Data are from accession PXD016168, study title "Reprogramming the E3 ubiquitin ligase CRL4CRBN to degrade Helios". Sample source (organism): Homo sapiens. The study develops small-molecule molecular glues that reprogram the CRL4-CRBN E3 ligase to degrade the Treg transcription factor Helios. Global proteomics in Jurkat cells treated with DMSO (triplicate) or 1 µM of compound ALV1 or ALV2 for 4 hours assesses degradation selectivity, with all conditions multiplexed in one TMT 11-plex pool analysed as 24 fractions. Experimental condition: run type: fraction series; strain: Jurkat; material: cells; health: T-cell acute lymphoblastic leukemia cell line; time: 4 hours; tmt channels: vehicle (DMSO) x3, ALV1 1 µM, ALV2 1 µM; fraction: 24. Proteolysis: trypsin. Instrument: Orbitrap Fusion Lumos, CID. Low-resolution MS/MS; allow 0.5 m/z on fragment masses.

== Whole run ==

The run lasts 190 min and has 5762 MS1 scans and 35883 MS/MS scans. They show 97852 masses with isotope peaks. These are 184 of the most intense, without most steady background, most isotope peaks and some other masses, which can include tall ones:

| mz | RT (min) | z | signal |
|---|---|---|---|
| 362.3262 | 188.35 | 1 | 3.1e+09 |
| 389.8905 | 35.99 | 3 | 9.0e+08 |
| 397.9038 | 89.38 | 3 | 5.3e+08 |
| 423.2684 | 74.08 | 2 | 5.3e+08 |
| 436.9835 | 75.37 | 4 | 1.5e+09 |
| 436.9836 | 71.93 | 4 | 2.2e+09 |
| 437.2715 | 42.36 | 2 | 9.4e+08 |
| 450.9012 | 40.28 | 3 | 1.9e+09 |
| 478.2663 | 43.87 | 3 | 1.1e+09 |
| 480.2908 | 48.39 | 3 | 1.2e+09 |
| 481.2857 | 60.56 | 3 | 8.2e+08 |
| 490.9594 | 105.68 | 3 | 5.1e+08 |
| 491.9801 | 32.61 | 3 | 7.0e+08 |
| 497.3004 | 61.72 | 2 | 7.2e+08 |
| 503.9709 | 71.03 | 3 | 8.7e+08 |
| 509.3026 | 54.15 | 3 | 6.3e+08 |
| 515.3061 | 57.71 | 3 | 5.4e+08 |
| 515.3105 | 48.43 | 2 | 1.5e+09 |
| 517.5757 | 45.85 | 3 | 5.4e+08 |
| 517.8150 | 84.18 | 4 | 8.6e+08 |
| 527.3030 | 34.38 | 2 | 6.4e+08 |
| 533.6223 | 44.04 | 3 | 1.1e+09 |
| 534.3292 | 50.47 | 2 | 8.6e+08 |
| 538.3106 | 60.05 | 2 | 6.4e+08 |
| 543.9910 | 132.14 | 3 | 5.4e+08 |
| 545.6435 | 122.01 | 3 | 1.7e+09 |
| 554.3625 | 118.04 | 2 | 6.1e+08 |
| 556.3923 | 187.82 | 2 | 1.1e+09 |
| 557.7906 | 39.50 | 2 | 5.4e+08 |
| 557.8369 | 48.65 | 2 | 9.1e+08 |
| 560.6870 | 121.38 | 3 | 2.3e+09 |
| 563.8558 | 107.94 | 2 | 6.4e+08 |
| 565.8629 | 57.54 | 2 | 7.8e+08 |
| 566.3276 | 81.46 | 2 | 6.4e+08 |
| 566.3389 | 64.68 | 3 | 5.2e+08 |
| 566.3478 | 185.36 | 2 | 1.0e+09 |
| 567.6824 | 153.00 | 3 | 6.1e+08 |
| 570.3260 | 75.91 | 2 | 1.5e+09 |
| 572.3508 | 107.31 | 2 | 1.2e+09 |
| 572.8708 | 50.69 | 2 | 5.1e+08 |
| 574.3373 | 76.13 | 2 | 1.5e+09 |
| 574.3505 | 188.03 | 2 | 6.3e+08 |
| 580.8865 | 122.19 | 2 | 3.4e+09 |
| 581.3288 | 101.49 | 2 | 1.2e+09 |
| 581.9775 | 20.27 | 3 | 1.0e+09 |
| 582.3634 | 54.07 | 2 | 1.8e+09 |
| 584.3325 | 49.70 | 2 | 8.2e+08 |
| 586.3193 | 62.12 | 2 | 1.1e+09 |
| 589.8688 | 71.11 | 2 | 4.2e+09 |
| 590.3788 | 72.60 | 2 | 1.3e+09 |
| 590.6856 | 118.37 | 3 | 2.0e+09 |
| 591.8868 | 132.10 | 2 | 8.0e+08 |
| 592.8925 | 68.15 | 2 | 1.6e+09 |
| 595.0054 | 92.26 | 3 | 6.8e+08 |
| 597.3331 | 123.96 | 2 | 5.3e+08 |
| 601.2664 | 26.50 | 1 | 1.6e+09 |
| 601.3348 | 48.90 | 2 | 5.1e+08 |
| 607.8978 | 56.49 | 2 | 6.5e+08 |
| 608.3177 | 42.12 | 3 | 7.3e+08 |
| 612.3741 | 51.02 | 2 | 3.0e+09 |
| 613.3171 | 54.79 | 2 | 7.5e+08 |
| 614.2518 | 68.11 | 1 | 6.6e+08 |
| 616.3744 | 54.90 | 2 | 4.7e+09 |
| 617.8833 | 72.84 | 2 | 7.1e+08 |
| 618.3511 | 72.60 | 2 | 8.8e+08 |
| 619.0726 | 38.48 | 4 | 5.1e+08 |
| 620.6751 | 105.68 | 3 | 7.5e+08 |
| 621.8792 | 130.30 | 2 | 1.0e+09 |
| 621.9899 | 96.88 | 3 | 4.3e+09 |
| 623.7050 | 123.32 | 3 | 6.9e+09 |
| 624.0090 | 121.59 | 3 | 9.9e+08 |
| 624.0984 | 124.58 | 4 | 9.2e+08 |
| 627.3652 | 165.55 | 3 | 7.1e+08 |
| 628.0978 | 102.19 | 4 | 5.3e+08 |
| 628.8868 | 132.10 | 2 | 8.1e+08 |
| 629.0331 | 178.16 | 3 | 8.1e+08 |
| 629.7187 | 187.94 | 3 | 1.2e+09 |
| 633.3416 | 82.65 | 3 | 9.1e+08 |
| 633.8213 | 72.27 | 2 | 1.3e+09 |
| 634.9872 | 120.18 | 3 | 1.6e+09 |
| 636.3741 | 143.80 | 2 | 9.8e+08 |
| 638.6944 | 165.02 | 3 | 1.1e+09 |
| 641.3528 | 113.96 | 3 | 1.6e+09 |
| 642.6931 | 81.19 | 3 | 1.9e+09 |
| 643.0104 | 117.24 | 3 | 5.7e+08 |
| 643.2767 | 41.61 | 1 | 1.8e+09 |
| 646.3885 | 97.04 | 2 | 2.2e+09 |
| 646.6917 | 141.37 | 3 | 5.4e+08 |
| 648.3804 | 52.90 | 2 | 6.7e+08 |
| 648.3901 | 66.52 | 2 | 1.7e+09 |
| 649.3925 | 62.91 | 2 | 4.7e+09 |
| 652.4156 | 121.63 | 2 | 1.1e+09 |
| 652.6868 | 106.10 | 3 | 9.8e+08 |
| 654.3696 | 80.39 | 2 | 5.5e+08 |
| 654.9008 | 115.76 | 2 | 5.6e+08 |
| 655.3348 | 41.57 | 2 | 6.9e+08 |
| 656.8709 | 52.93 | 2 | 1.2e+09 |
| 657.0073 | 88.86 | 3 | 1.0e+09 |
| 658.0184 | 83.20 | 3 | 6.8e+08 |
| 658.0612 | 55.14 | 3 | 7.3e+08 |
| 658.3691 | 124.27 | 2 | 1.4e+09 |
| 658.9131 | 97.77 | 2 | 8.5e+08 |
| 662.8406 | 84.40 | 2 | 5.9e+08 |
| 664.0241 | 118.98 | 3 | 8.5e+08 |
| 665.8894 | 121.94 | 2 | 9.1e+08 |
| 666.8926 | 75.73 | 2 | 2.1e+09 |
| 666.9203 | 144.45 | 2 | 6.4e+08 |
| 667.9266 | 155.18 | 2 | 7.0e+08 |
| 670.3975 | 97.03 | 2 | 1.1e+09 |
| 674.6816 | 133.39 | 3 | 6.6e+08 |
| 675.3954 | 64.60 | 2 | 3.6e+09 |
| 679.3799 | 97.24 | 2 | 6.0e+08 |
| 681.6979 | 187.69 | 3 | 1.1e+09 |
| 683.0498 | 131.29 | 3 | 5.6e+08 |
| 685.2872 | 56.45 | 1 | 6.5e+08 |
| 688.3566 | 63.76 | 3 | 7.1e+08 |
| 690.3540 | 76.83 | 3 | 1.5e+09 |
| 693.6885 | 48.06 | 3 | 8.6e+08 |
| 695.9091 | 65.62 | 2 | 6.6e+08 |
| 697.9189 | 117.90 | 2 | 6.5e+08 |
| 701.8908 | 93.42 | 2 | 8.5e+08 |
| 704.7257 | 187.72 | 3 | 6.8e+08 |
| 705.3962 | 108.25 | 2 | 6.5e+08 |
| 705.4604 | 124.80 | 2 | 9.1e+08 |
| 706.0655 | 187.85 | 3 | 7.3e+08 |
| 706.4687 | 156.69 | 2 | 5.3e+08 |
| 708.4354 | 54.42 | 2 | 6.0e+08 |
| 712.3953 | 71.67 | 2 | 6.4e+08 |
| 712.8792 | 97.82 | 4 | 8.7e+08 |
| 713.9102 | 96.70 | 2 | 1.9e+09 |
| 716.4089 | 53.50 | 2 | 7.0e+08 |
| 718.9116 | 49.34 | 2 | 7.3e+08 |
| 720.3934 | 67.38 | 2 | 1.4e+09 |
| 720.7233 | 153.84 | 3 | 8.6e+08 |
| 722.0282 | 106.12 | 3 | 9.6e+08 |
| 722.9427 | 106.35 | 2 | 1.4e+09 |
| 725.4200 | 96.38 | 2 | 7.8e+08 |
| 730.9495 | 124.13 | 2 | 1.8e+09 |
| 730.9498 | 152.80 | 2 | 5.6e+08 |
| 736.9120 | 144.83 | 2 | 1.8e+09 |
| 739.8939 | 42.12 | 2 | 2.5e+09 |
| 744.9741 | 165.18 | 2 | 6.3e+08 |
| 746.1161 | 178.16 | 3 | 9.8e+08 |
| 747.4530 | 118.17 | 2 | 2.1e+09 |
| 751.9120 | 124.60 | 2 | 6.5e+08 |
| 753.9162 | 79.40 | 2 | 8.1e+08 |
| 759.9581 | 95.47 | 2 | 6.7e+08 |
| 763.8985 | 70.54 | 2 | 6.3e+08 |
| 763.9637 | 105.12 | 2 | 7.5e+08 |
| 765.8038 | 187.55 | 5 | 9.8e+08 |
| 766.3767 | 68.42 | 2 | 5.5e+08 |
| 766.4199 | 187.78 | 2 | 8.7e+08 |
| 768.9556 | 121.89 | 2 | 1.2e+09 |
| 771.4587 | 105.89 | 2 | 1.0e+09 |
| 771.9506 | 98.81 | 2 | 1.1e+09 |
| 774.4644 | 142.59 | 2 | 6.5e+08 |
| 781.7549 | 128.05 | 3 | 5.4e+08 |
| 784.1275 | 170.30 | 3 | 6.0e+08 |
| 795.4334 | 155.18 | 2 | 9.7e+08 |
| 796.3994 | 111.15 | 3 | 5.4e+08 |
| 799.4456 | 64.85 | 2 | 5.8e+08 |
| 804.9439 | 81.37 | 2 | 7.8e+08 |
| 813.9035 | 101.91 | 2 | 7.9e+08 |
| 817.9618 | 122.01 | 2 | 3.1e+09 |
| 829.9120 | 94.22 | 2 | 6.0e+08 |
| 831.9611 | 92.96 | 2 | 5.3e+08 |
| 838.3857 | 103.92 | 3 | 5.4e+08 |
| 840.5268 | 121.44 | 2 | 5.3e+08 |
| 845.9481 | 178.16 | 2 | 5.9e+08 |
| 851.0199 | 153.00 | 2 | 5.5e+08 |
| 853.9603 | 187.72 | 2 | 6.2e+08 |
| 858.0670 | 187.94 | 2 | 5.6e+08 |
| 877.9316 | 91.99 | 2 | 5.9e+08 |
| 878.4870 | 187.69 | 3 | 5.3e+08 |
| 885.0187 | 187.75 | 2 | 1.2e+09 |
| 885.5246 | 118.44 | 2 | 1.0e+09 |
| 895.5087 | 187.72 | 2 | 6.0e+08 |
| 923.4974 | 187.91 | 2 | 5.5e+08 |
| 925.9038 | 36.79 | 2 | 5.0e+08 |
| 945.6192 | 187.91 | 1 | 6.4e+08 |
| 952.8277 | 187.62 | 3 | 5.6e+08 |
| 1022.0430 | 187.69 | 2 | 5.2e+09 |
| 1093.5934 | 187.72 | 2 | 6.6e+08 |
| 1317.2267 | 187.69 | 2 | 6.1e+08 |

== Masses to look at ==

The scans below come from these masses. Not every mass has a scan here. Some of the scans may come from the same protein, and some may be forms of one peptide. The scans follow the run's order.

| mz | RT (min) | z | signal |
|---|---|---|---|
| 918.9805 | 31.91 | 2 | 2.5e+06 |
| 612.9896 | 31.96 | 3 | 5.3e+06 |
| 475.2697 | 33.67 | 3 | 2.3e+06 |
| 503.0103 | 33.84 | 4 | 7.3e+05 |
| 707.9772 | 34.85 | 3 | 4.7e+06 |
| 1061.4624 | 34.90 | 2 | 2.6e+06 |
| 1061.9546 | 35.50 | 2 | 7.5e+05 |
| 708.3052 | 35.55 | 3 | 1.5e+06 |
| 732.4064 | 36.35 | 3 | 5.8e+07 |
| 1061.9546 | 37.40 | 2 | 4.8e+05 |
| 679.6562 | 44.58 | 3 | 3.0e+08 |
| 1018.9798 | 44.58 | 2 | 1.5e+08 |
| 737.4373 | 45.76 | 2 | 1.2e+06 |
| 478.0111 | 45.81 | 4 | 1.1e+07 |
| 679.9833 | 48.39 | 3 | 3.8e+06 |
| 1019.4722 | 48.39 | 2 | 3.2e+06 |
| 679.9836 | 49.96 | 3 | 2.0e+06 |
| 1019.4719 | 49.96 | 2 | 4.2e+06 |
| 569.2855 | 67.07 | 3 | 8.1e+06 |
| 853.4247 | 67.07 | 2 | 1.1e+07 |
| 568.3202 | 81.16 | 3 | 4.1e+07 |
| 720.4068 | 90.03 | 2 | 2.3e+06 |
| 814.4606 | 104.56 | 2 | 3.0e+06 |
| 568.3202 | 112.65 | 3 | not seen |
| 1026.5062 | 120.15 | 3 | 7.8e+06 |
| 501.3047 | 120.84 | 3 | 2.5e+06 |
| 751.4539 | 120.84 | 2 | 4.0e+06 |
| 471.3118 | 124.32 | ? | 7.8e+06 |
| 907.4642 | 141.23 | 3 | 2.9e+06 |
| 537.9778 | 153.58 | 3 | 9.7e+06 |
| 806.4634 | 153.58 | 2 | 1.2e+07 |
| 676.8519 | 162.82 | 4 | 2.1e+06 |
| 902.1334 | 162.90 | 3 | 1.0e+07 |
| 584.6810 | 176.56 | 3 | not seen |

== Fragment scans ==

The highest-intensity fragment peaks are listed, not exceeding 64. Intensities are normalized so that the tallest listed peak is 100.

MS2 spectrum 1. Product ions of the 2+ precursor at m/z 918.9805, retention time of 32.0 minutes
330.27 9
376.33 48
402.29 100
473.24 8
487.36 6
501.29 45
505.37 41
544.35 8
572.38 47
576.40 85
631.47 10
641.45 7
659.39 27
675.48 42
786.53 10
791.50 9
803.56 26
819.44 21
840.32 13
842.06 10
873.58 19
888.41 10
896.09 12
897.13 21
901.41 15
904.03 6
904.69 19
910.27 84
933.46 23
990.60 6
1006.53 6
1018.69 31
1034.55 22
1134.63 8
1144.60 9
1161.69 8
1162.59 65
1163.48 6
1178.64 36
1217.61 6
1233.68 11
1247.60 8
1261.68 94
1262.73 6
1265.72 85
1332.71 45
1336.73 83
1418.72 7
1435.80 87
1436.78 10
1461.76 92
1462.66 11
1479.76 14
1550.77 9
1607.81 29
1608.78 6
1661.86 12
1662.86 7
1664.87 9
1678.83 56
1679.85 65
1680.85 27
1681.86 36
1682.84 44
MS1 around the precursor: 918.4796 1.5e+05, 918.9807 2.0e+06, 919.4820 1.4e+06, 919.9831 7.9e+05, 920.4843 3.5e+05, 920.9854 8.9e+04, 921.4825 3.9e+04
Top hit: [+229.1629]-GDVASC[+57.0215]NTQVAEK[+229.1629] - confident
Assignments: y1 at 376.33, y2 at 505.37, y3 at 576.40, y4 at 675.48, y5 at 803.56, y6 at 904.69, y7 at 1018.69, y8 at 1178.64, y9 at 1265.72, y10 at 1336.73, y11 at 1435.80, y12 at 1550.77, b2 at 402.29, b3 at 501.29, b4 at 572.38, b5 at 659.39, b6 at 819.44, b7 at 933.46, b8 at 1034.55, b9 at 1162.59, b10 at 1261.68, b11 at 1332.71, b12 at 1461.76, y2-18 at 487.36, y5-17 at 786.53, y8-17 at 1161.69, y9-18 at 1247.60, y11-17 at 1418.72, b5-18 at 641.45, b9-18 at 1144.60, a3 at 473.24, a4 at 544.35, a5 at 631.47, a8 at 1006.53, a9 at 1134.63, a10 at 1233.68, precursor-18^2 at 910.27, b9+i at 1163.48, b10+i at 1262.73, y11+i at 1436.78, b12+i at 1462.66

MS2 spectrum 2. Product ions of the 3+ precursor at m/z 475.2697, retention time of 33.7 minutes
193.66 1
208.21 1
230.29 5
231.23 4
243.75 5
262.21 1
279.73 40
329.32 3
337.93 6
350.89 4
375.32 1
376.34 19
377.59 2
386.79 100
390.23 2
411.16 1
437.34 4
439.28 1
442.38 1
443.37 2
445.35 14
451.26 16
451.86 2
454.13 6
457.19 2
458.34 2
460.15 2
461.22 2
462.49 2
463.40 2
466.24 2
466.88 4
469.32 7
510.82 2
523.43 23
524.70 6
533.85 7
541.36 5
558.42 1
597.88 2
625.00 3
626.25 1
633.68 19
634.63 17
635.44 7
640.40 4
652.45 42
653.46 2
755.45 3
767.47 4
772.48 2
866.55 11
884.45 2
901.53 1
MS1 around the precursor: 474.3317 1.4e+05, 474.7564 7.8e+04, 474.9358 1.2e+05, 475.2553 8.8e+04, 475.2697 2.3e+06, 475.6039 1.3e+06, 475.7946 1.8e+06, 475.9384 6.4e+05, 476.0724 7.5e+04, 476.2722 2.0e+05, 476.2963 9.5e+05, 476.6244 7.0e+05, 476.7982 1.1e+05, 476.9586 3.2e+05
Top hit: [+229.1629]-RGDVDEFK[+229.1629] - confident
Assignments: y1 at 376.34, y2 at 523.43, y3 at 652.45, y4 at 767.47, y5 at 866.55, b3^2 at 279.73, b4^2 at 329.32, b5 at 772.48, b5^2 at 386.79, b6 at 901.53, b6^2 at 451.26, b3-17 at 541.36, b4-17 at 640.40, b5-17 at 755.45, precursor-18^3 at 469.32, y3+i at 653.46

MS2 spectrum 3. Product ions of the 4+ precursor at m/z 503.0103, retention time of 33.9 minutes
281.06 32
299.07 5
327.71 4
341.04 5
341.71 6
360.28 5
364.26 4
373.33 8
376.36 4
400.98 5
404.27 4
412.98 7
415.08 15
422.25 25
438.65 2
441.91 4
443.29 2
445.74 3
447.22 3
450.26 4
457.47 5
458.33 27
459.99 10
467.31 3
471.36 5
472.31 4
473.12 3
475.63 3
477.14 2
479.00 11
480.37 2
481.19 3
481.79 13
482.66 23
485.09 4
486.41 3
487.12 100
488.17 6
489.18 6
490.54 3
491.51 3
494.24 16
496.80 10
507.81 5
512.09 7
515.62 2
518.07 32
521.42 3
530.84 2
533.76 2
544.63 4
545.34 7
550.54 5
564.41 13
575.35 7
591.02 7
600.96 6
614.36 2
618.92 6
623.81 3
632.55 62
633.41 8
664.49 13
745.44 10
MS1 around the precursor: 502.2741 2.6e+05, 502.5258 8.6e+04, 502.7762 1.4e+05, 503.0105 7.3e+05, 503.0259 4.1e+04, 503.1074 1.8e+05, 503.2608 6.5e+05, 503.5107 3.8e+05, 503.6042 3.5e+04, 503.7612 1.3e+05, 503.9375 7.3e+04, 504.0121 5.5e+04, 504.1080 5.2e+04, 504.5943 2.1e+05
Top hit: [+229.1629]-LN[+0.9840]SHM[+15.9949]NALHLGSQANR - probable
Assignments: y3 at 360.28, y5 at 575.35, y7 at 745.44, y7^2 at 373.33, y14^3 at 518.07, b2 at 458.33, b3 at 545.34, b8^2 at 564.41, b10^3 at 459.99, b11^3 at 479.00, y6-18 at 614.36, y6 or b9^2 at 632.55, y12^2 or b4-18 at 664.49

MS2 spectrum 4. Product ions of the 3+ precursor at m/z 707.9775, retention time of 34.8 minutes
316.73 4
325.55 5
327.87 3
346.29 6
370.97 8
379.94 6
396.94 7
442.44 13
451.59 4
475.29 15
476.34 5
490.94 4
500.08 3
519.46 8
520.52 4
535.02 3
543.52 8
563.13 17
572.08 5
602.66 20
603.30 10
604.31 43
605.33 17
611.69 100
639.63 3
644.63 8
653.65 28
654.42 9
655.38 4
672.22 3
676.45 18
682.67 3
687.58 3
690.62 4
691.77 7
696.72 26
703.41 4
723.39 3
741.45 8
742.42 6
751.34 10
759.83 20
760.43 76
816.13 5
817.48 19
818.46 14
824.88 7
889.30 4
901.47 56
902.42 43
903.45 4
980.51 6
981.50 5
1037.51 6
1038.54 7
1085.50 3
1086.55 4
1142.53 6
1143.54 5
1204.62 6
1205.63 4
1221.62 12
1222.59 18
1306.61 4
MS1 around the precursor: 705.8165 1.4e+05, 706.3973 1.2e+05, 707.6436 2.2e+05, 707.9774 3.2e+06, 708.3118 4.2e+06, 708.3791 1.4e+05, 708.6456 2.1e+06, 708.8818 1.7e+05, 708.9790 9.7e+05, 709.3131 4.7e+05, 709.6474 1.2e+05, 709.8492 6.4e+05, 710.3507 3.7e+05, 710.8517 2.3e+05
Top hit: [+229.1629]-YTC[+57.0215]SC[+57.0215]PSGYNVEENGR - confident
Assignments: y3 at 346.29, y4 at 475.29, y5 at 604.31, y6 at 703.41, y7 at 817.48, y8^2 at 490.94, y9 at 1037.51, y9^2 at 519.46, y11 at 1221.62, y11^2 at 611.69, b4 at 741.45, b5 at 901.47, b7 at 1085.50, b8 at 1142.53, b9^2 at 653.65, b11^2 at 759.83, y11-17 at 1204.62, b4-18 at 723.39, b9-18^2 at 644.63, y10^2 or b8-18^2 at 563.13, y5+i at 605.33, b8+i at 1143.54, y11-17+i at 1205.63

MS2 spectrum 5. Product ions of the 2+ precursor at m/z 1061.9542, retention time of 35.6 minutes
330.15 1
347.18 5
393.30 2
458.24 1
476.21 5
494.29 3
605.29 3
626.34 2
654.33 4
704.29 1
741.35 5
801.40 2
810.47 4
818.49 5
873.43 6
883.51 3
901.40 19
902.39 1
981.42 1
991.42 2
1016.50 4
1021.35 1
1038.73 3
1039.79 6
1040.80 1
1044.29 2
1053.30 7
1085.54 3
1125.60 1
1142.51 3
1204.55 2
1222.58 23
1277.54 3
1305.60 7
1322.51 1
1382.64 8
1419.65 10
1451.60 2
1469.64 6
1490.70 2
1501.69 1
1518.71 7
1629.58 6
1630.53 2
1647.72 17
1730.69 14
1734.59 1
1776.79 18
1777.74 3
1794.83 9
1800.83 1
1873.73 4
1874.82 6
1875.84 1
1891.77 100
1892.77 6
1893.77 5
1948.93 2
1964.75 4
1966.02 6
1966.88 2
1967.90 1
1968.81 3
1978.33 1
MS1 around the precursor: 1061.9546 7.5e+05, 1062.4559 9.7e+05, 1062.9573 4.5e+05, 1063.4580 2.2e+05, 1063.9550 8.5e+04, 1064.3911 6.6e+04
Compared with scan 4, this peptide measures about 0.98 Da heavier. The peaks in common include scan 4's b4, b5, b7 and b8.
Top hit: [+229.1629]-YTC[+57.0215]SC[+57.0215]PSGYNVEEN[+0.9840]GR - confident
Assignments: y3 at 347.18, y5 at 605.29, y7 at 818.49, y11 at 1222.58, y12 at 1382.64, y13 at 1469.64, y15 at 1730.69, b1 at 393.30, b2 at 494.29, b3 at 654.33, b4 at 741.35, b5 at 901.40, b7 at 1085.54, b8 at 1142.51, b9 at 1305.60, b10 at 1419.65, b11 at 1518.71, b12 at 1647.72, b13 at 1776.79, b14 at 1891.77, b15 at 1948.93, y4-18 at 458.24, y7-17 at 801.40, y11-18 at 1204.55, y13-18 at 1451.60, b5-18 at 883.51, b11-17 at 1501.69, b14-18 at 1873.73, b14-17 at 1874.82, a3 at 626.34, a5 at 873.43, a9 at 1277.54, b5+i at 902.39, b13+i at 1777.74, b14-17+i at 1875.84, b14+i at 1892.77

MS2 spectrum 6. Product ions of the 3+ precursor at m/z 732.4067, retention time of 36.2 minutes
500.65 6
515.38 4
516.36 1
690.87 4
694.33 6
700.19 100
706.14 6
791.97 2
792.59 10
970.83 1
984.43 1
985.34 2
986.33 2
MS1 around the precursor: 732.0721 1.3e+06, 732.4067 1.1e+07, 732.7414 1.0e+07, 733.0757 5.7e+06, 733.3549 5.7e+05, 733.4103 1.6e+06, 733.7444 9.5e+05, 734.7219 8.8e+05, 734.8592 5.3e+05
Top hit: no confident match

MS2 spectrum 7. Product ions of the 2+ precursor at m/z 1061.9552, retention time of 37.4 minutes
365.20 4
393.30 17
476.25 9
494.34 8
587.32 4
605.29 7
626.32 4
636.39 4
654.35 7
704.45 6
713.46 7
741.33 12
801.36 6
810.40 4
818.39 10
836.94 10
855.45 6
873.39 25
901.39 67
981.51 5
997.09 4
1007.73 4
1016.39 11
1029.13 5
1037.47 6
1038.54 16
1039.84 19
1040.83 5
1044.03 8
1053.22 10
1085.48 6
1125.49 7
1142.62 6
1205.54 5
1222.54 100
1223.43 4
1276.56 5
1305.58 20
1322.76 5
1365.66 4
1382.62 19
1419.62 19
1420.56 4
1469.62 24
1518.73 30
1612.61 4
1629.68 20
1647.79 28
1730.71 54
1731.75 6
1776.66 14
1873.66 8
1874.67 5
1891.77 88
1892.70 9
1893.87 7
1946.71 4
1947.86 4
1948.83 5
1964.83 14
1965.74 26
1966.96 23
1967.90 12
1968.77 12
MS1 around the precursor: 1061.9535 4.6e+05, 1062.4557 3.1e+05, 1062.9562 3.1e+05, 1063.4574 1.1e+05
Same precursor as scan 5, but 2 min later. The peaks in common include scan 5's b14, b15, y5, y7, y11, y12, y13 and y15.
Top hit: [+229.1629]-YTC[+57.0215]SC[+57.0215]PSGYNVEEN[+0.9840]GR - confident
Assignments: y4 at 476.25, y5 at 605.29, y6 at 704.45, y7 at 818.39, y8 at 981.51, y9 at 1038.54, y10 at 1125.49, y11 at 1222.54, y12 at 1382.62, y13 at 1469.62, y14 at 1629.68, y15 at 1730.71, b1 at 393.30, b2 at 494.34, b3 at 654.35, b4 at 741.33, b5 at 901.39, b7 at 1085.48, b8 at 1142.62, b9 at 1305.58, b10 at 1419.62, b11 at 1518.73, b12 at 1647.79, b13 at 1776.66, b14 at 1891.77, b15 at 1948.83, y5-18 at 587.32, y7-17 at 801.36, y11-17 at 1205.54, y12-17 at 1365.66, y14-17 at 1612.61, b3-18 at 636.39, b14-18 at 1873.66, a1 at 365.20, a3 at 626.32, a4 at 713.46, a5 at 873.39, precursor-18^2 at 1053.22, y11+i at 1223.43, b10+i at 1420.56, y15+i at 1731.75, b14+i at 1892.70

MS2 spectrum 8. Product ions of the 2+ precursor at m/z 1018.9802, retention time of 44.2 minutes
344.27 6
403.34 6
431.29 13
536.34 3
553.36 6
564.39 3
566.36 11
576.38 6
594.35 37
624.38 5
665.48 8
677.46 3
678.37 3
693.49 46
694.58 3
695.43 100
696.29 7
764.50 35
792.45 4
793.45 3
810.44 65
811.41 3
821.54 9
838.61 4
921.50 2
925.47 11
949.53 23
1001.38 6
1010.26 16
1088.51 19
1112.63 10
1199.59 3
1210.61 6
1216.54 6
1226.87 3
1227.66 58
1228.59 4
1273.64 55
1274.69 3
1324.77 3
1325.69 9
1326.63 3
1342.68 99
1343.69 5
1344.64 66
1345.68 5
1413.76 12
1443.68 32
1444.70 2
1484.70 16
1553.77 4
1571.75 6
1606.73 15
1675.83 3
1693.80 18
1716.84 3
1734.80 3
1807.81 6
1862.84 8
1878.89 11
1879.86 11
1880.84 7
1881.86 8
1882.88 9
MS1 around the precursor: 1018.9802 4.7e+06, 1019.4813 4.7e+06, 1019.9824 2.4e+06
Top hit: [+229.1629]-NSYVAGQYDDAASYQR - confident
Assignments: y4 at 553.36, y5 at 624.38, y6 at 695.43, y7 at 810.44, y8 at 925.47, y9 at 1088.51, y10 at 1216.54, y11 at 1273.64, y12 at 1344.64, y13 at 1443.68, y14 at 1606.73, y15 at 1693.80, b1 at 344.27, b2 at 431.29, b3 at 594.35, b4 at 693.49, b5 at 764.50, b6 at 821.54, b7 at 949.53, b8 at 1112.63, b9 at 1227.66, b10 at 1342.68, b11 at 1413.76, b12 at 1484.70, b13 at 1571.75, b14 at 1734.80, b15 at 1862.84, y4-17 at 536.34, y6-18 at 677.46, y7-18 at 792.45, y15-18 at 1675.83, y15-18^2 at 838.61, b3-18 at 576.38, b9-17 at 1210.61, b10-18 at 1324.77, b10-17 at 1325.69, b13-18 at 1553.77, b14-18 at 1716.84, a2 at 403.34, a3 at 566.36, a4 at 665.48, a7 at 921.50, precursor-18^2 at 1010.26, b4+i at 694.58, y6+i at 696.29, y7+i at 811.41, b9+i at 1228.59, y11+i at 1274.69, b10+i at 1343.69, y12+i at 1345.68, y13+i at 1444.70

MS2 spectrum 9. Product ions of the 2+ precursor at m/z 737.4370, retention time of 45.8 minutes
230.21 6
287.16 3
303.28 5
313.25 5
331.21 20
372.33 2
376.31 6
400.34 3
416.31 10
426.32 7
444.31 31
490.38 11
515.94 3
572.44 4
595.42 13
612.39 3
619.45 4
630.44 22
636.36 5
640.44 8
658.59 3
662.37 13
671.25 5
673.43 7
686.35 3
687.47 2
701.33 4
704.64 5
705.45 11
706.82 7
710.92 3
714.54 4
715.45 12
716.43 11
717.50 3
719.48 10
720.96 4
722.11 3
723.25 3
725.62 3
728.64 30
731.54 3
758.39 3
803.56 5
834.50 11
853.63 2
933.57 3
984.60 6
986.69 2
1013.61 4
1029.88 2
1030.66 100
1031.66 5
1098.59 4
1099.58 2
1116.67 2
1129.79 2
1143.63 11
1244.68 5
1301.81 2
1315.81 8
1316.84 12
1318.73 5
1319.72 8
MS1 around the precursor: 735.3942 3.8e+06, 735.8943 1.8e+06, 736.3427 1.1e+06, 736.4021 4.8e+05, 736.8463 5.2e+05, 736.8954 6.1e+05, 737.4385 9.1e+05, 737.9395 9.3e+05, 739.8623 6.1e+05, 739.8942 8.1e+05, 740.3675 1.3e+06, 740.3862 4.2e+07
Top hit: [+229.1629]-TIPVTNENK[+229.1629] - confident
Assignments: y1 at 376.31, y2 at 490.38, y3 at 619.45, y5 at 834.50, y6 at 933.57, y7 at 1030.66, y7^2 at 515.94, y8 at 1143.63, y8^2 at 572.44, b1 at 331.21, b2 at 444.31, b4 at 640.44, b7 at 984.60, b8 at 1098.59, y4-18 at 715.45, y7-17 at 1013.61, b2-18 at 426.32, a1 at 303.28, a2 at 416.31, precursor-18^2 at 728.64, y7+i at 1031.66, b8+i at 1099.58

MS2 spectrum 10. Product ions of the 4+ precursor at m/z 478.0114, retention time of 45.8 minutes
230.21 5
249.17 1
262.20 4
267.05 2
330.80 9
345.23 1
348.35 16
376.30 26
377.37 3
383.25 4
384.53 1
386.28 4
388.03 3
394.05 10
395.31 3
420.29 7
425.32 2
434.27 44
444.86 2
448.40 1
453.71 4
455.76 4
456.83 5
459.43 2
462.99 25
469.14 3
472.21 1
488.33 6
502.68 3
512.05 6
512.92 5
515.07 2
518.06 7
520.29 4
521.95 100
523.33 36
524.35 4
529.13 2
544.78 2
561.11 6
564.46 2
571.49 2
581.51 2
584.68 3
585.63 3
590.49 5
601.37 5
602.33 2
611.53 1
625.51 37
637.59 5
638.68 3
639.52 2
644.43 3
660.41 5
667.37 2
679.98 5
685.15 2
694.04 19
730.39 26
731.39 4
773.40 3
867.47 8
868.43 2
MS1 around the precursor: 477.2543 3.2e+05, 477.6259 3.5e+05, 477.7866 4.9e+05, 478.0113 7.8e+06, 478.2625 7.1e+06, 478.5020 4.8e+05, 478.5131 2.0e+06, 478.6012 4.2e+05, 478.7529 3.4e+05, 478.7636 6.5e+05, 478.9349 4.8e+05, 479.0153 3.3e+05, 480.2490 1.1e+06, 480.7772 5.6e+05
Top hit: [+229.1629]-EELEHPGVEHFK[+229.1629] - confident
Assignments: y1 at 376.30, y2 at 523.33, y2^2 at 262.20, y3 at 660.41, y3^2 at 330.80, y7^2 at 521.95, y7^3 at 348.35, y8^2 at 590.49, y8^3 at 394.05, b2 at 488.33, b3 at 601.37, b4 at 730.39, b5 at 867.47, b5^2 at 434.27, b9^2 at 625.51, b10^2 at 694.04, b10^3 at 462.99, y1+i at 377.37, y2+i at 524.35, b3+i at 602.33, b4+i at 731.39, b5+i at 868.43

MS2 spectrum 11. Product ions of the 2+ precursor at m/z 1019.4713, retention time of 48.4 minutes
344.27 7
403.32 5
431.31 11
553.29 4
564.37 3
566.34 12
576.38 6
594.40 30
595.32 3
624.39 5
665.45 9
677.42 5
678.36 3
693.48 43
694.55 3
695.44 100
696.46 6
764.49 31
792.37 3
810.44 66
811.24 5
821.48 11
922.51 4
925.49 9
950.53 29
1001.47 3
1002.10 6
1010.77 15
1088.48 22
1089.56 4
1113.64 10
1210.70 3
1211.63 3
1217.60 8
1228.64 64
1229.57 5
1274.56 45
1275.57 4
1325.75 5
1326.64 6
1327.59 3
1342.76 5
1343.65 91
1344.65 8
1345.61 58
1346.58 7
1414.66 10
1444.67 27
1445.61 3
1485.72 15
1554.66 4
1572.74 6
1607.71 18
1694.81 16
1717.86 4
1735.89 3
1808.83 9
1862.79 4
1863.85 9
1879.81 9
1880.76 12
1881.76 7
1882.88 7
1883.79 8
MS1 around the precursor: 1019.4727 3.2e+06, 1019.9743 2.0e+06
Relative to scan 8, this peptide measures about 0.98 Da heavier. Recurring here: that scan's b5, b6, y4, y5, y6, y7, y8 and y9.
Top hit: [+229.1629]-NSYVAGQ[+0.9840]YDDAASYQR - confident
Assignments: y4 at 553.29, y5 at 624.39, y6 at 695.44, y7 at 810.44, y8 at 925.49, y9 at 1088.48, y10 at 1217.60, y11 at 1274.56, y12 at 1345.61, y13 at 1444.67, y14 at 1607.71, y15 at 1694.81, b1 at 344.27, b2 at 431.31, b3 at 594.40, b4 at 693.48, b5 at 764.49, b6 at 821.48, b7 at 950.53, b8 at 1113.64, b9 at 1228.64, b10 at 1343.65, b11 at 1414.66, b12 at 1485.72, b13 at 1572.74, b14 at 1735.89, b15 at 1863.85, y6-18 at 677.42, y7-18 at 792.37, b3-18 at 576.38, b9-18 at 1210.70, b9-17 at 1211.63, b10-18 at 1325.75, b10-17 at 1326.64, b13-18 at 1554.66, b14-18 at 1717.86, a2 at 403.32, a3 at 566.34, a4 at 665.45, a7 at 922.51, precursor-18^2 at 1010.77, b3+i at 595.32, b4+i at 694.55, y6+i at 696.46, y9+i at 1089.56, b9+i at 1229.57, y11+i at 1275.57, b10+i at 1344.65, y12+i at 1346.58, y13+i at 1445.61

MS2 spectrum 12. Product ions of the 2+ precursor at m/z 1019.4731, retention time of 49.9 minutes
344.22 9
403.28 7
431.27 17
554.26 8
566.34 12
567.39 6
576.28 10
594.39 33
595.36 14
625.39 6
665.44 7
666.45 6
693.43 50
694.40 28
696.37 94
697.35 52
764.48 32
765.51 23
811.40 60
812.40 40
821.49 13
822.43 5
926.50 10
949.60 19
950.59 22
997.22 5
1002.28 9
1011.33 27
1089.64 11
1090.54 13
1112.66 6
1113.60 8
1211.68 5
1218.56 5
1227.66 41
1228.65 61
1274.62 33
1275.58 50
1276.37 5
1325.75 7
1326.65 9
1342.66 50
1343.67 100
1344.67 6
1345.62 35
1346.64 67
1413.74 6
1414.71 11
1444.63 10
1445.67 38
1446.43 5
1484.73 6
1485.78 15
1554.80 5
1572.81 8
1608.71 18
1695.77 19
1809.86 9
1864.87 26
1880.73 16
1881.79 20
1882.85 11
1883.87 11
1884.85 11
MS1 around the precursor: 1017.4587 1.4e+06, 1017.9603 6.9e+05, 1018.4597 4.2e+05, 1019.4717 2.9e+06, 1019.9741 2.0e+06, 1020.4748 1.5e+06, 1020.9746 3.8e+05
The same precursor as scan 11. A modification may sit on another residue here, which would move the fragments between the two sites. The peaks in common include that scan's b2, b3, b4, b5, b6, y11, y12 and y13.
Top hit: [+229.1629]-NSYVAGQYDDAASYQ[+0.9840]R - probable
Assignments: y4 at 554.26, y5 at 625.39, y6 at 696.37, y7 at 811.40, y8 at 926.50, y9 at 1089.64, y11 at 1274.62, y12 at 1345.62, y13 at 1444.63, b1 at 344.22, b2 at 431.27, b3 at 594.39, b4 at 693.43, b5 at 764.48, b6 at 821.49, b7 at 949.60, b8 at 1112.66, b9 at 1227.66, b10 at 1342.66, b11 at 1413.74, b12 at 1484.73, b3-18 at 576.28, b10-17 at 1325.75, b13-17 at 1554.80, a2 at 403.28, a3 at 566.34, a4 at 665.44, precursor-17^2 at 1011.33, b3+i at 595.36, b4+i at 694.40, y6+i at 697.35, y7+i at 812.40, b6+i at 822.43

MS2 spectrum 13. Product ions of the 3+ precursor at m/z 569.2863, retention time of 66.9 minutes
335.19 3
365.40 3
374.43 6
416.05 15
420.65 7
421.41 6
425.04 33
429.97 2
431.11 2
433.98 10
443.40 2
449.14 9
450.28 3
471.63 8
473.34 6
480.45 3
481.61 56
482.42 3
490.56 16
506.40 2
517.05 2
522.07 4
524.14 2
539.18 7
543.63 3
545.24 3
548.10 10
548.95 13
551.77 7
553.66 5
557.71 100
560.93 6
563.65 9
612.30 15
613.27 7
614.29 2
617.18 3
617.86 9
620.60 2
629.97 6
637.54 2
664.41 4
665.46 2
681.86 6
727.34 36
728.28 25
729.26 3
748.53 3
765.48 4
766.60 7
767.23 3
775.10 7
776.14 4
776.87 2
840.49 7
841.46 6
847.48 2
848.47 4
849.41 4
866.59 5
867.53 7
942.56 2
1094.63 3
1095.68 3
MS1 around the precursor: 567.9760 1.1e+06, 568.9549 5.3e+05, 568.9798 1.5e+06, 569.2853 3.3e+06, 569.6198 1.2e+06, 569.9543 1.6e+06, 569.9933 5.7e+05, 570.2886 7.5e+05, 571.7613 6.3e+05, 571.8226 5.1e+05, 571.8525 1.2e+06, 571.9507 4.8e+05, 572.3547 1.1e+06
Top hit: [+229.1629]-AVYTTTLDYNC[+57.0215]R - confident
Assignments: y2 at 335.19, y3 at 449.14, y4 at 612.30, y5 at 727.34, y6 at 840.49, y7^2 at 471.63, b4 at 664.41, b5 at 765.48, b6 at 866.59, b6^2 at 433.98, b7^2 at 490.56, b8 at 1094.63, b8^2 at 548.10, b6-18^2 at 425.04, b7-18^2 at 481.61, y3+i at 450.28, y4+i at 613.27, b4+i at 665.46

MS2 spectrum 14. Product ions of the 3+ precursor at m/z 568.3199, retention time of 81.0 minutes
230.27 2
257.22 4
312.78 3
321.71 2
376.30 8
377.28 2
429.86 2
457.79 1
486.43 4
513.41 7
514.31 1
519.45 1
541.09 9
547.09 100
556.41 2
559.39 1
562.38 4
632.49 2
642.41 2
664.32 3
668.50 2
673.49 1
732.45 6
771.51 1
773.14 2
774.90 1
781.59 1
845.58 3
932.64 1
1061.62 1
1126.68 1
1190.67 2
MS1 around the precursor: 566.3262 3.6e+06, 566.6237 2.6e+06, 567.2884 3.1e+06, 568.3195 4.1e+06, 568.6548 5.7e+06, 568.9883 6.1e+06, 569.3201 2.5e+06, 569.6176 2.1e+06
Top hit: [+229.1629]-M[+15.9949]LLELSEEHK[+229.1629] - confident
Assignments: y1 at 376.30, y2 at 513.41, y2^2 at 257.22, y3 at 642.41, y4 at 771.51, y5^2 at 429.86, y6^2 at 486.43, b4 at 732.45, b5 at 845.58, b6 at 932.64, b7 at 1061.62, b8 at 1190.67, precursor-18^3 at 562.38, y2+i at 514.31

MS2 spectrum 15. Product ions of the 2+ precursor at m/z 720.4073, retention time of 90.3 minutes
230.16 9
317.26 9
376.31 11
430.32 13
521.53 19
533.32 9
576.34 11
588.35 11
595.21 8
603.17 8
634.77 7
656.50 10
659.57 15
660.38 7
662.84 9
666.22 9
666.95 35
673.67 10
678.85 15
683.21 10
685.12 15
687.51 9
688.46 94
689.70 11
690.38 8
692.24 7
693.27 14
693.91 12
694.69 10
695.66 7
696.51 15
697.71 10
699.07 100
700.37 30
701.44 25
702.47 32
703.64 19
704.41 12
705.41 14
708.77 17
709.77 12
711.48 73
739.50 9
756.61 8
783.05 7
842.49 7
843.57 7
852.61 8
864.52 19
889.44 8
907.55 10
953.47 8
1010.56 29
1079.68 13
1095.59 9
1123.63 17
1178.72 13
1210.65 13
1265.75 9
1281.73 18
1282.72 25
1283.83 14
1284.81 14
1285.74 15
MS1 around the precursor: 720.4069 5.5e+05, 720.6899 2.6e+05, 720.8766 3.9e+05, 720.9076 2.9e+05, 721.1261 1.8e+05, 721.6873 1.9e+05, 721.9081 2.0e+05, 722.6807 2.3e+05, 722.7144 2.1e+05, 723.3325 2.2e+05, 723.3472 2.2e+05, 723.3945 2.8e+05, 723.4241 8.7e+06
Top hit: [+229.1629]-SLGTLYSQVSR - confident
Assignments: y5 at 576.34, y6 at 739.50, y7 at 852.61, y8 at 953.47, y9 at 1010.56, y10 at 1123.63, b1 at 317.26, b2 at 430.32, b4 at 588.35, b6 at 864.52, b8 at 1079.68, b9 at 1178.72, b10 at 1265.75, precursor-18^2 at 711.48

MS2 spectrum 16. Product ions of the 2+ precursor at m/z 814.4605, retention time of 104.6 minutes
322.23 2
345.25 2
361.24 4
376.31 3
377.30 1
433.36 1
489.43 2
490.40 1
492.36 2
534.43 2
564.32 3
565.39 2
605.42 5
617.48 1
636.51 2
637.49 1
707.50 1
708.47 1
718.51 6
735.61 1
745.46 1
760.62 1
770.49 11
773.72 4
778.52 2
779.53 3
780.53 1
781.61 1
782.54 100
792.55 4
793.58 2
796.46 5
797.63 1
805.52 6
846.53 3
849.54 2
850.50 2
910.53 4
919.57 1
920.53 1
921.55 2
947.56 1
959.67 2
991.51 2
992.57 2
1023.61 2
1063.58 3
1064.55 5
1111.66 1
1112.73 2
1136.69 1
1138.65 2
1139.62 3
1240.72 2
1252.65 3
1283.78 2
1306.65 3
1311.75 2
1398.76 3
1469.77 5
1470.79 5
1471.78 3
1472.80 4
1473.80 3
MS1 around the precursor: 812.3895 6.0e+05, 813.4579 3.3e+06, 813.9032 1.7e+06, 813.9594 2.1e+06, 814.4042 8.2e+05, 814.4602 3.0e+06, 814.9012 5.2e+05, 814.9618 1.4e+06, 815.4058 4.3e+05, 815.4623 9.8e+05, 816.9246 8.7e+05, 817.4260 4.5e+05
Top hit: [+229.1629]-DFLITQM[+15.9949]TGK[+229.1629] - probable
Assignments: y1 at 376.31, y2 at 433.36, y3 at 534.43, y6 at 910.53, y7 at 1023.61, b3 at 605.42, b4 at 718.51, b6 at 947.56, b9 at 1252.65, y5-17 at 792.55, precursor-18^2 at 805.52, y5-17+i at 793.58

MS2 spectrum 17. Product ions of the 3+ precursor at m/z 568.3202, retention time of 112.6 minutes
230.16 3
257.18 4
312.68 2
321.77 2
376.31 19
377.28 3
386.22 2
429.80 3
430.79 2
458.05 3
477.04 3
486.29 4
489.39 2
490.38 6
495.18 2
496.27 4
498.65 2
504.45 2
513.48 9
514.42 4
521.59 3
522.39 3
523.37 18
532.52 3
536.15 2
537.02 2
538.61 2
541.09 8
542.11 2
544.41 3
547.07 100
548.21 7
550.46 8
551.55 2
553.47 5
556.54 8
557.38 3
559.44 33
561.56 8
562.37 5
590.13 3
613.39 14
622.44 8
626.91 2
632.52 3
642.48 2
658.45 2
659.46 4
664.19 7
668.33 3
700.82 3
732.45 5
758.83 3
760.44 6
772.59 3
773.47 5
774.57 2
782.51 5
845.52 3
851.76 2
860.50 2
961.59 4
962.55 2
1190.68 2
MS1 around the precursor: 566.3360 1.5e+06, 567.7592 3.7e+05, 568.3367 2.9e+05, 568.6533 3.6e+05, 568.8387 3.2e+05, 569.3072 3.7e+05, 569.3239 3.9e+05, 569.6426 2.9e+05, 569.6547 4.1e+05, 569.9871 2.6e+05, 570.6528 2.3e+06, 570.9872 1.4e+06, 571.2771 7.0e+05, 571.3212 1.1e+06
Same precursor as scan 14, but 32 min later. Shared peaks include scan 14's b4, b5, b8, y1, y2, y3, y5^2 and y6^2.
Top hit: [+229.1629]-M[+15.9949]LLELSEEHK[+229.1629] - confident
Assignments: y1 at 376.31, y2 at 513.48, y3 at 642.48, y5^2 at 429.80, y6^2 at 486.29, b2 at 490.38, b4 at 732.45, b5 at 845.52, b8 at 1190.68

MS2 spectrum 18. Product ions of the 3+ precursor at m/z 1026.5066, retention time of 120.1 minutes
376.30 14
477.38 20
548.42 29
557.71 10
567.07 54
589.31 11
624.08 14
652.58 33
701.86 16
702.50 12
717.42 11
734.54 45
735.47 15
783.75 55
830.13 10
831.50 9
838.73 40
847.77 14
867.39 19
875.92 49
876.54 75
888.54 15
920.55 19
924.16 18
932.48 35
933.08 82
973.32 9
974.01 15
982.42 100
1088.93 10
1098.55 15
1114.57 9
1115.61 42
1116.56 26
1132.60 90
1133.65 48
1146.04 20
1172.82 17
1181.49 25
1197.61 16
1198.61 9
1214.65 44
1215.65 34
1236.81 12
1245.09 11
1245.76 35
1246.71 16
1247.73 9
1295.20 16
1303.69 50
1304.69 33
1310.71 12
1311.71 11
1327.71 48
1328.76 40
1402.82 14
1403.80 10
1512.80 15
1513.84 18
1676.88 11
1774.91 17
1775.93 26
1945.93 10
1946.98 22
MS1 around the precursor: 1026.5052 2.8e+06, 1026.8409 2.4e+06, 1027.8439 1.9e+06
Top hit: C[+57.0215]ISEVQANNVVLGQYVGNPDGEGEATK[+229.1629] - confident
Assignments: y1 at 376.30, y2 at 477.38, y3 at 548.42, y5 at 734.54, y7 at 920.55, y9 at 1132.60, y9^2 at 567.07, y10 at 1246.71, y10^2 at 624.08, y11 at 1303.69, y11^2 at 652.58, y12^2 at 701.86, y13^2 at 783.75, y14^2 at 847.77, y15^2 at 875.92, y16^2 at 932.48, y17^2 at 982.42, y19^2 at 1088.93, y20^2 at 1146.04, y21^2 at 1181.49, y22^2 at 1245.09, b5 at 589.31, b6 at 717.42, b10 at 1115.61, b11 at 1214.65, b12 at 1327.71, b14 at 1512.80, b15^2 at 838.73, b16 at 1774.91, b18 at 1945.93, y9-18 at 1114.57, y14-17 at 1676.88, b10-17 at 1098.55, b11-17 at 1197.61, b12-17 at 1310.71, b22^2 or y21-17^2 at 1172.82, y12 or y25^2 at 1402.82, y5+i at 735.47, b10+i at 1116.56, y9+i at 1133.65, b11-17+i at 1198.61, b11+i at 1215.65, y10+i at 1247.73, y11+i at 1304.69, b12-17+i at 1311.71, b12+i at 1328.76

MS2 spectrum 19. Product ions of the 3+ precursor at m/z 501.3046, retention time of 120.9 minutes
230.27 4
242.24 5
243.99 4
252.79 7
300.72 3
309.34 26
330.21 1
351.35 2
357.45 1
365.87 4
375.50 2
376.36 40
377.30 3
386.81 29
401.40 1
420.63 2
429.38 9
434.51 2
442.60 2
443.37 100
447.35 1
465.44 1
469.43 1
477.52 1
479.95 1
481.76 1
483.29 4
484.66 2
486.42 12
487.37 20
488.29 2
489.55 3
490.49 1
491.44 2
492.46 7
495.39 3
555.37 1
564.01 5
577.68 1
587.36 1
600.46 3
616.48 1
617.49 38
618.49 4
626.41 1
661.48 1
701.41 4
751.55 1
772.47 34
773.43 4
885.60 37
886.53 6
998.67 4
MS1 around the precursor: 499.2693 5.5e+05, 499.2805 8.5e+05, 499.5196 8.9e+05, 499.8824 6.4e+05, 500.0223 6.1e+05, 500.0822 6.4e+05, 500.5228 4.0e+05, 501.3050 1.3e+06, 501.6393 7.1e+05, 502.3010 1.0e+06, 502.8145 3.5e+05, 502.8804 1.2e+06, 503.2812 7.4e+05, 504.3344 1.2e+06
Top hit: [+229.1629]-DEINAILQK[+229.1629] - confident
Assignments: y1 at 376.36, y2^2 at 252.79, y3 at 617.49, y3^2 at 309.34, y4^2 at 365.87, b4 at 701.41, b5 at 772.47, b5^2 at 386.81, b6 at 885.60, b6^2 at 443.37, b7 at 998.67, b8^2 at 564.01, y2-18 at 486.42, y2-17 at 487.37, y3-17 at 600.46, precursor-18^3 at 495.39, y1+i at 377.30, y2-17+i at 488.29, y3+i at 618.49, b5+i at 773.43, b6+i at 886.53

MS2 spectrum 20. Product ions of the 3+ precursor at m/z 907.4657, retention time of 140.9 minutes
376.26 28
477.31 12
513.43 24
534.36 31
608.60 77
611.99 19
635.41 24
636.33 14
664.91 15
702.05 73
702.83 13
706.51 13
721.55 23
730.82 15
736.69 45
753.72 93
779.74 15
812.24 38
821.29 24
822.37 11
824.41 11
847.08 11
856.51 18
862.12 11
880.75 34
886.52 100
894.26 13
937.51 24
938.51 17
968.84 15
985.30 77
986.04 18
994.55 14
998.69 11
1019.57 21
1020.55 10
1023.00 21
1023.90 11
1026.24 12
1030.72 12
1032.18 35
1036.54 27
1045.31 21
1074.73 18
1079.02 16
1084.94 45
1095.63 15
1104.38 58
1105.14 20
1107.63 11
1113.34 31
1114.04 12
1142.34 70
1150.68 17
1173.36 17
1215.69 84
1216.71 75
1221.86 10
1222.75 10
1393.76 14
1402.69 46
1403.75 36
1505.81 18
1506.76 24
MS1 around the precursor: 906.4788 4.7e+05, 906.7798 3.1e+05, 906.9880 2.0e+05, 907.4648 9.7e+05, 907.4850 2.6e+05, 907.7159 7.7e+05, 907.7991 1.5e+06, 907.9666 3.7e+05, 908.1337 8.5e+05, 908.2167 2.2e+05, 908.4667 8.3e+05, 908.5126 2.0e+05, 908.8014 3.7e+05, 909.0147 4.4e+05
Top hit: [+229.1629]-SGM[+15.9949]DMGIVNAGNLPVYDDIHK[+229.1629] - probable; [+229.1629]-SGMDM[+15.9949]GIVNAGNLPVYDDIHK[+229.1629] - unlikely
Too few site-determining ions to place the modification firmly.
Assignments (best match): y1 at 376.26, y2 at 513.43, y5 at 856.51, y6 at 1019.57, y8 at 1215.69, y8^2 at 608.60, y9^2 at 664.91, b6 at 824.41, b7 at 937.51, b8 at 1036.54, b9 at 1150.68, b13 at 1505.81, b13^2 at 753.72, b19^2 at 1104.38, b20^2 at 1173.36, b19-18^2 at 1095.63, b7+i at 938.51, y6+i at 1020.55, y8+i at 1216.71

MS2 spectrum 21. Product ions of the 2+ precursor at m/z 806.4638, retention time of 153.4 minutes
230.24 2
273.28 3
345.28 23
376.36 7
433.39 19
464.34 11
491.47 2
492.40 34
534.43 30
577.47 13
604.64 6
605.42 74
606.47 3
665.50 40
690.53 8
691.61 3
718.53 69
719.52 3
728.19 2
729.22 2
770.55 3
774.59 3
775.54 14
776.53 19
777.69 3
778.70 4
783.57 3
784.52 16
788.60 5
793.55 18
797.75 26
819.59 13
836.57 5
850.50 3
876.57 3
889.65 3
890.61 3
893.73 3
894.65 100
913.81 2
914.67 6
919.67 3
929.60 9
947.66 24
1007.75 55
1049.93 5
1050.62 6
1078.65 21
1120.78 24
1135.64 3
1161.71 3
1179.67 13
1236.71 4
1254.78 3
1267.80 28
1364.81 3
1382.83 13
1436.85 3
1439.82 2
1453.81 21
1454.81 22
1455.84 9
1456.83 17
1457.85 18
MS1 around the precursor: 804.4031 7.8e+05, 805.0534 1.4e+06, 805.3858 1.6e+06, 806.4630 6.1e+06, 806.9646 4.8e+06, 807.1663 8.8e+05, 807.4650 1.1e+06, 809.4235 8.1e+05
Relative to scan 16, this peptide measures about 15.99 Da lighter. Shared peaks include that scan's b3, b4, b6, y1, y2 and y3. Shifted by that mass: scan 16's b9 to 1236.71, y6 to 894.65, y7 to 1007.75.
Top hit: [+229.1629]-DFLITQMTGK[+229.1629] - confident
Assignments: y1 at 376.36, y2 at 433.39, y3 at 534.43, y4 at 665.50, y5 at 793.55, y6 at 894.65, y7 at 1007.75, y8 at 1120.78, y9 at 1267.80, b1 at 345.28, b2 at 492.40, b3 at 605.42, b4 at 718.53, b5 at 819.59, b6 at 947.66, b7 at 1078.65, b8 at 1179.67, b9 at 1236.71, y5-18 at 775.54, y5-17 at 776.53, y6-18 at 876.57, b6-18 at 929.60, b8-18 at 1161.71, a2 at 464.34, a3 at 577.47, a4 at 690.53, a6 at 919.67, a7 at 1050.62, precursor-18^2 at 797.75, b3+i at 606.47, b4+i at 719.52, y5-17+i at 777.69

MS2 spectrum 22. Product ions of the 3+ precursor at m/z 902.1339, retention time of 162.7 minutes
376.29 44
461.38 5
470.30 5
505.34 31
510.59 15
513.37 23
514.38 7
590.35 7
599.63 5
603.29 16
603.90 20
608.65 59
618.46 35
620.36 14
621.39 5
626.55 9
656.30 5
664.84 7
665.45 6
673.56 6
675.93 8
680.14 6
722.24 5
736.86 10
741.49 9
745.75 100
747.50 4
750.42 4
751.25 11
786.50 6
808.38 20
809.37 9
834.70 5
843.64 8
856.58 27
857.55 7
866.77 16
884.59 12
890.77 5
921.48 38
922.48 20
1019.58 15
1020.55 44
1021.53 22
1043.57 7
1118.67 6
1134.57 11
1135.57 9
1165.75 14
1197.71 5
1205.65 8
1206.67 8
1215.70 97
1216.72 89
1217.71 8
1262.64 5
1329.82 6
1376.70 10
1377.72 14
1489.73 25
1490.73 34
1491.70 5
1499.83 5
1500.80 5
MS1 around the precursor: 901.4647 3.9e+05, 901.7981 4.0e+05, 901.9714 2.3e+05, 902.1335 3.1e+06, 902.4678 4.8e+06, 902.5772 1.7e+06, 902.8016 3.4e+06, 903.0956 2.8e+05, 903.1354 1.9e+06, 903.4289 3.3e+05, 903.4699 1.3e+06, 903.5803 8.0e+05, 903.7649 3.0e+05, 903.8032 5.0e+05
Compared with scan 20, this peptide measures about 16.00 Da lighter. The peaks in common include that scan's y1, y2, y5, y6, y8, y8^2 and y9^2. Moved by the same mass: scan 20's b6 to 808.38, b7 to 921.48, b8 to 1020.55, b9 to 1134.57, b13 to 1489.73.
Top hit: [+229.1629]-SGMDMGIVNAGNLPVYDDIHK[+229.1629] - confident
Assignments: y1 at 376.29, y2 at 513.37, y3 at 626.55, y4 at 741.49, y5 at 856.58, y6 at 1019.58, y6^2 at 510.59, y7 at 1118.67, y8 at 1215.70, y8^2 at 608.65, y9^2 at 664.84, y11 at 1499.83, y11^2 at 750.42, b3 at 505.34, b4 at 620.36, b5 at 751.25, b6 at 808.38, b7 at 921.48, b8 at 1020.55, b9 at 1134.57, b10 at 1205.65, b10^2 at 603.29, b11 at 1262.64, b12 at 1376.70, b13 at 1489.73, b13^2 at 745.75, y8-18 at 1197.71, b13-18^2 or b13-17^2 at 736.86, y2+i at 514.38, b4+i at 621.39, b6+i at 809.37, y5+i at 857.55, b7+i at 922.48, b8+i at 1021.53, b9+i at 1135.57, y8+i at 1216.72, y11+i at 1500.80

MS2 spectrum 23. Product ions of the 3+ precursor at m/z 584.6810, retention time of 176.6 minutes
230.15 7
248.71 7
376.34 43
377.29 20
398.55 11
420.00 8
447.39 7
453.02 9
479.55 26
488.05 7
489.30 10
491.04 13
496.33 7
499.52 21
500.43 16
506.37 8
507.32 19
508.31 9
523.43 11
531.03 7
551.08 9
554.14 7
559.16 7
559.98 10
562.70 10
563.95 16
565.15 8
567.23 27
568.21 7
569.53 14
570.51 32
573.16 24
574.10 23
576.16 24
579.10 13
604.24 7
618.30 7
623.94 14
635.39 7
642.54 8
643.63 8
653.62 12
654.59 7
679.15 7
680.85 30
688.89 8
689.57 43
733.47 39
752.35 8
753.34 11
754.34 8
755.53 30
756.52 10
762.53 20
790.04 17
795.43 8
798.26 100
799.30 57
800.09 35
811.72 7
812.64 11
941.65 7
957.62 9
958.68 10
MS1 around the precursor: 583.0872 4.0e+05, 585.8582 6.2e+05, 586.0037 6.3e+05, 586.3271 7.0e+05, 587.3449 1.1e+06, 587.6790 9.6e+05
Top hit: unassigned

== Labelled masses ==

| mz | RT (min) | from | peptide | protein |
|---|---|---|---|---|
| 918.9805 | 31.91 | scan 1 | [+229.1629]-GDVASC[+57.0215]NTQVAEK[+229.1629] | ZC3H11A (or a close relative) |
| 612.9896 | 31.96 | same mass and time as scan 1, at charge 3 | [+229.1629]-GDVASC[+57.0215]NTQVAEK[+229.1629] | ZC3H11A (or a close relative) |
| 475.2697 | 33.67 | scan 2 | [+229.1629]-RGDVDEFK[+229.1629] | FAM118B |
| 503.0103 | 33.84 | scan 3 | [+229.1629]-LN[+0.9840]SHM[+15.9949]NALHLGSQANR | G6PD |
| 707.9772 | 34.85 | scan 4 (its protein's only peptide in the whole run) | [+229.1629]-YTC[+57.0215]SC[+57.0215]PSGYNVEENGR | VLDLR (rests on one peptide) |
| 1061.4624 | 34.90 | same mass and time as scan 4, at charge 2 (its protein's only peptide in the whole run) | [+229.1629]-YTC[+57.0215]SC[+57.0215]PSGYNVEENGR | VLDLR (rests on one peptide) |
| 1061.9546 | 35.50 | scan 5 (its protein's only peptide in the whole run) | [+229.1629]-YTC[+57.0215]SC[+57.0215]PSGYNVEEN[+0.9840]GR | VLDLR (rests on one peptide) |
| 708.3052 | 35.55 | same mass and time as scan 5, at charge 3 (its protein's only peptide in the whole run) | [+229.1629]-YTC[+57.0215]SC[+57.0215]PSGYNVEEN[+0.9840]GR | VLDLR (rests on one peptide) |
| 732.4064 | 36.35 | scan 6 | unassigned | - |
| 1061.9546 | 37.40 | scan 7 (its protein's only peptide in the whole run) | [+229.1629]-YTC[+57.0215]SC[+57.0215]PSGYNVEEN[+0.9840]GR | VLDLR (rests on one peptide) |
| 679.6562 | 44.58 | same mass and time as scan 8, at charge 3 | [+229.1629]-NSYVAGQYDDAASYQR | G6PD |
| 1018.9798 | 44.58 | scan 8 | [+229.1629]-NSYVAGQYDDAASYQR | G6PD |
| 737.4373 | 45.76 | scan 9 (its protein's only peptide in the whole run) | [+229.1629]-TIPVTNENK[+229.1629] | UBE3B (rests on one peptide) |
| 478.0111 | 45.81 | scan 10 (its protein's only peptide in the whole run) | [+229.1629]-EELEHPGVEHFK[+229.1629] | PHF3 (rests on one peptide) |
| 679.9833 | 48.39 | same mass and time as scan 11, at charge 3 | [+229.1629]-NSYVAGQ[+0.9840]YDDAASYQR | G6PD |
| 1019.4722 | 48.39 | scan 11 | [+229.1629]-NSYVAGQ[+0.9840]YDDAASYQR | G6PD |
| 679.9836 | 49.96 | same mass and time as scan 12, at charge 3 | [+229.1629]-NSYVAGQYDDAASYQ[+0.9840]R | G6PD |
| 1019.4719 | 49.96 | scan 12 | [+229.1629]-NSYVAGQYDDAASYQ[+0.9840]R | G6PD |
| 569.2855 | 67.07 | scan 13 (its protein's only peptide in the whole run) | [+229.1629]-AVYTTTLDYNC[+57.0215]R | RFLNB (rests on one peptide) |
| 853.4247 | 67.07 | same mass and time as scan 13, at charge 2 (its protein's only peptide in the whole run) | [+229.1629]-AVYTTTLDYNC[+57.0215]R | RFLNB (rests on one peptide) |
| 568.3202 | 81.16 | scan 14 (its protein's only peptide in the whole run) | [+229.1629]-M[+15.9949]LLELSEEHK[+229.1629] | COMMD2 (rests on one peptide) |
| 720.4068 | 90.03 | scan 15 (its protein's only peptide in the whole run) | [+229.1629]-SLGTLYSQVSR | RUSC1 (rests on one peptide) |
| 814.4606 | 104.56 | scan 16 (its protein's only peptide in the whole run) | [+229.1629]-DFLITQM[+15.9949]TGK[+229.1629] | MRPL44 (rests on one peptide) |
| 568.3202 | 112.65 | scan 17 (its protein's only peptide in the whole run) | [+229.1629]-M[+15.9949]LLELSEEHK[+229.1629] | COMMD2 (rests on one peptide) |
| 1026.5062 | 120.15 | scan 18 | C[+57.0215]ISEVQANNVVLGQYVGNPDGEGEATK[+229.1629] | G6PD |
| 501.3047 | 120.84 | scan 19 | [+229.1629]-DEINAILQK[+229.1629] | MTR |
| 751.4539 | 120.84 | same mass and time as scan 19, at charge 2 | [+229.1629]-DEINAILQK[+229.1629] | MTR |
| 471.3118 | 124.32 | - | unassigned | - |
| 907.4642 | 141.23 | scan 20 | [+229.1629]-SGM[+15.9949]DMGIVNAGNLPVYDDIHK[+229.1629] (site uncertain) | MTR |
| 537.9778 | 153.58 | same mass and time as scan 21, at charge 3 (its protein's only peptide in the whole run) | [+229.1629]-DFLITQMTGK[+229.1629] | MRPL44 (rests on one peptide) |
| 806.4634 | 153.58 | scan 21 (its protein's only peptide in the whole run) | [+229.1629]-DFLITQMTGK[+229.1629] | MRPL44 (rests on one peptide) |
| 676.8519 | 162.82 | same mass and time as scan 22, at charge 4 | [+229.1629]-SGMDMGIVNAGNLPVYDDIHK[+229.1629] | MTR |
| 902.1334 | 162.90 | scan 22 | [+229.1629]-SGMDMGIVNAGNLPVYDDIHK[+229.1629] | MTR |
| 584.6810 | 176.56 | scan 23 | unassigned | - |

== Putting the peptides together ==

- Scans 3, 8, 11, 12 and 18: 3 peptides of Glucose-6-phosphate 1-dehydrogenase (G6PD, P11413). These scans cover residues 105-136 and 294-320 of its 515 residues.
- Scans 19, 20 and 22: 2 peptides of Methionine synthase (MTR, Q99707). These scans cover residues 20-28 and 605-625 of its 1265 residues.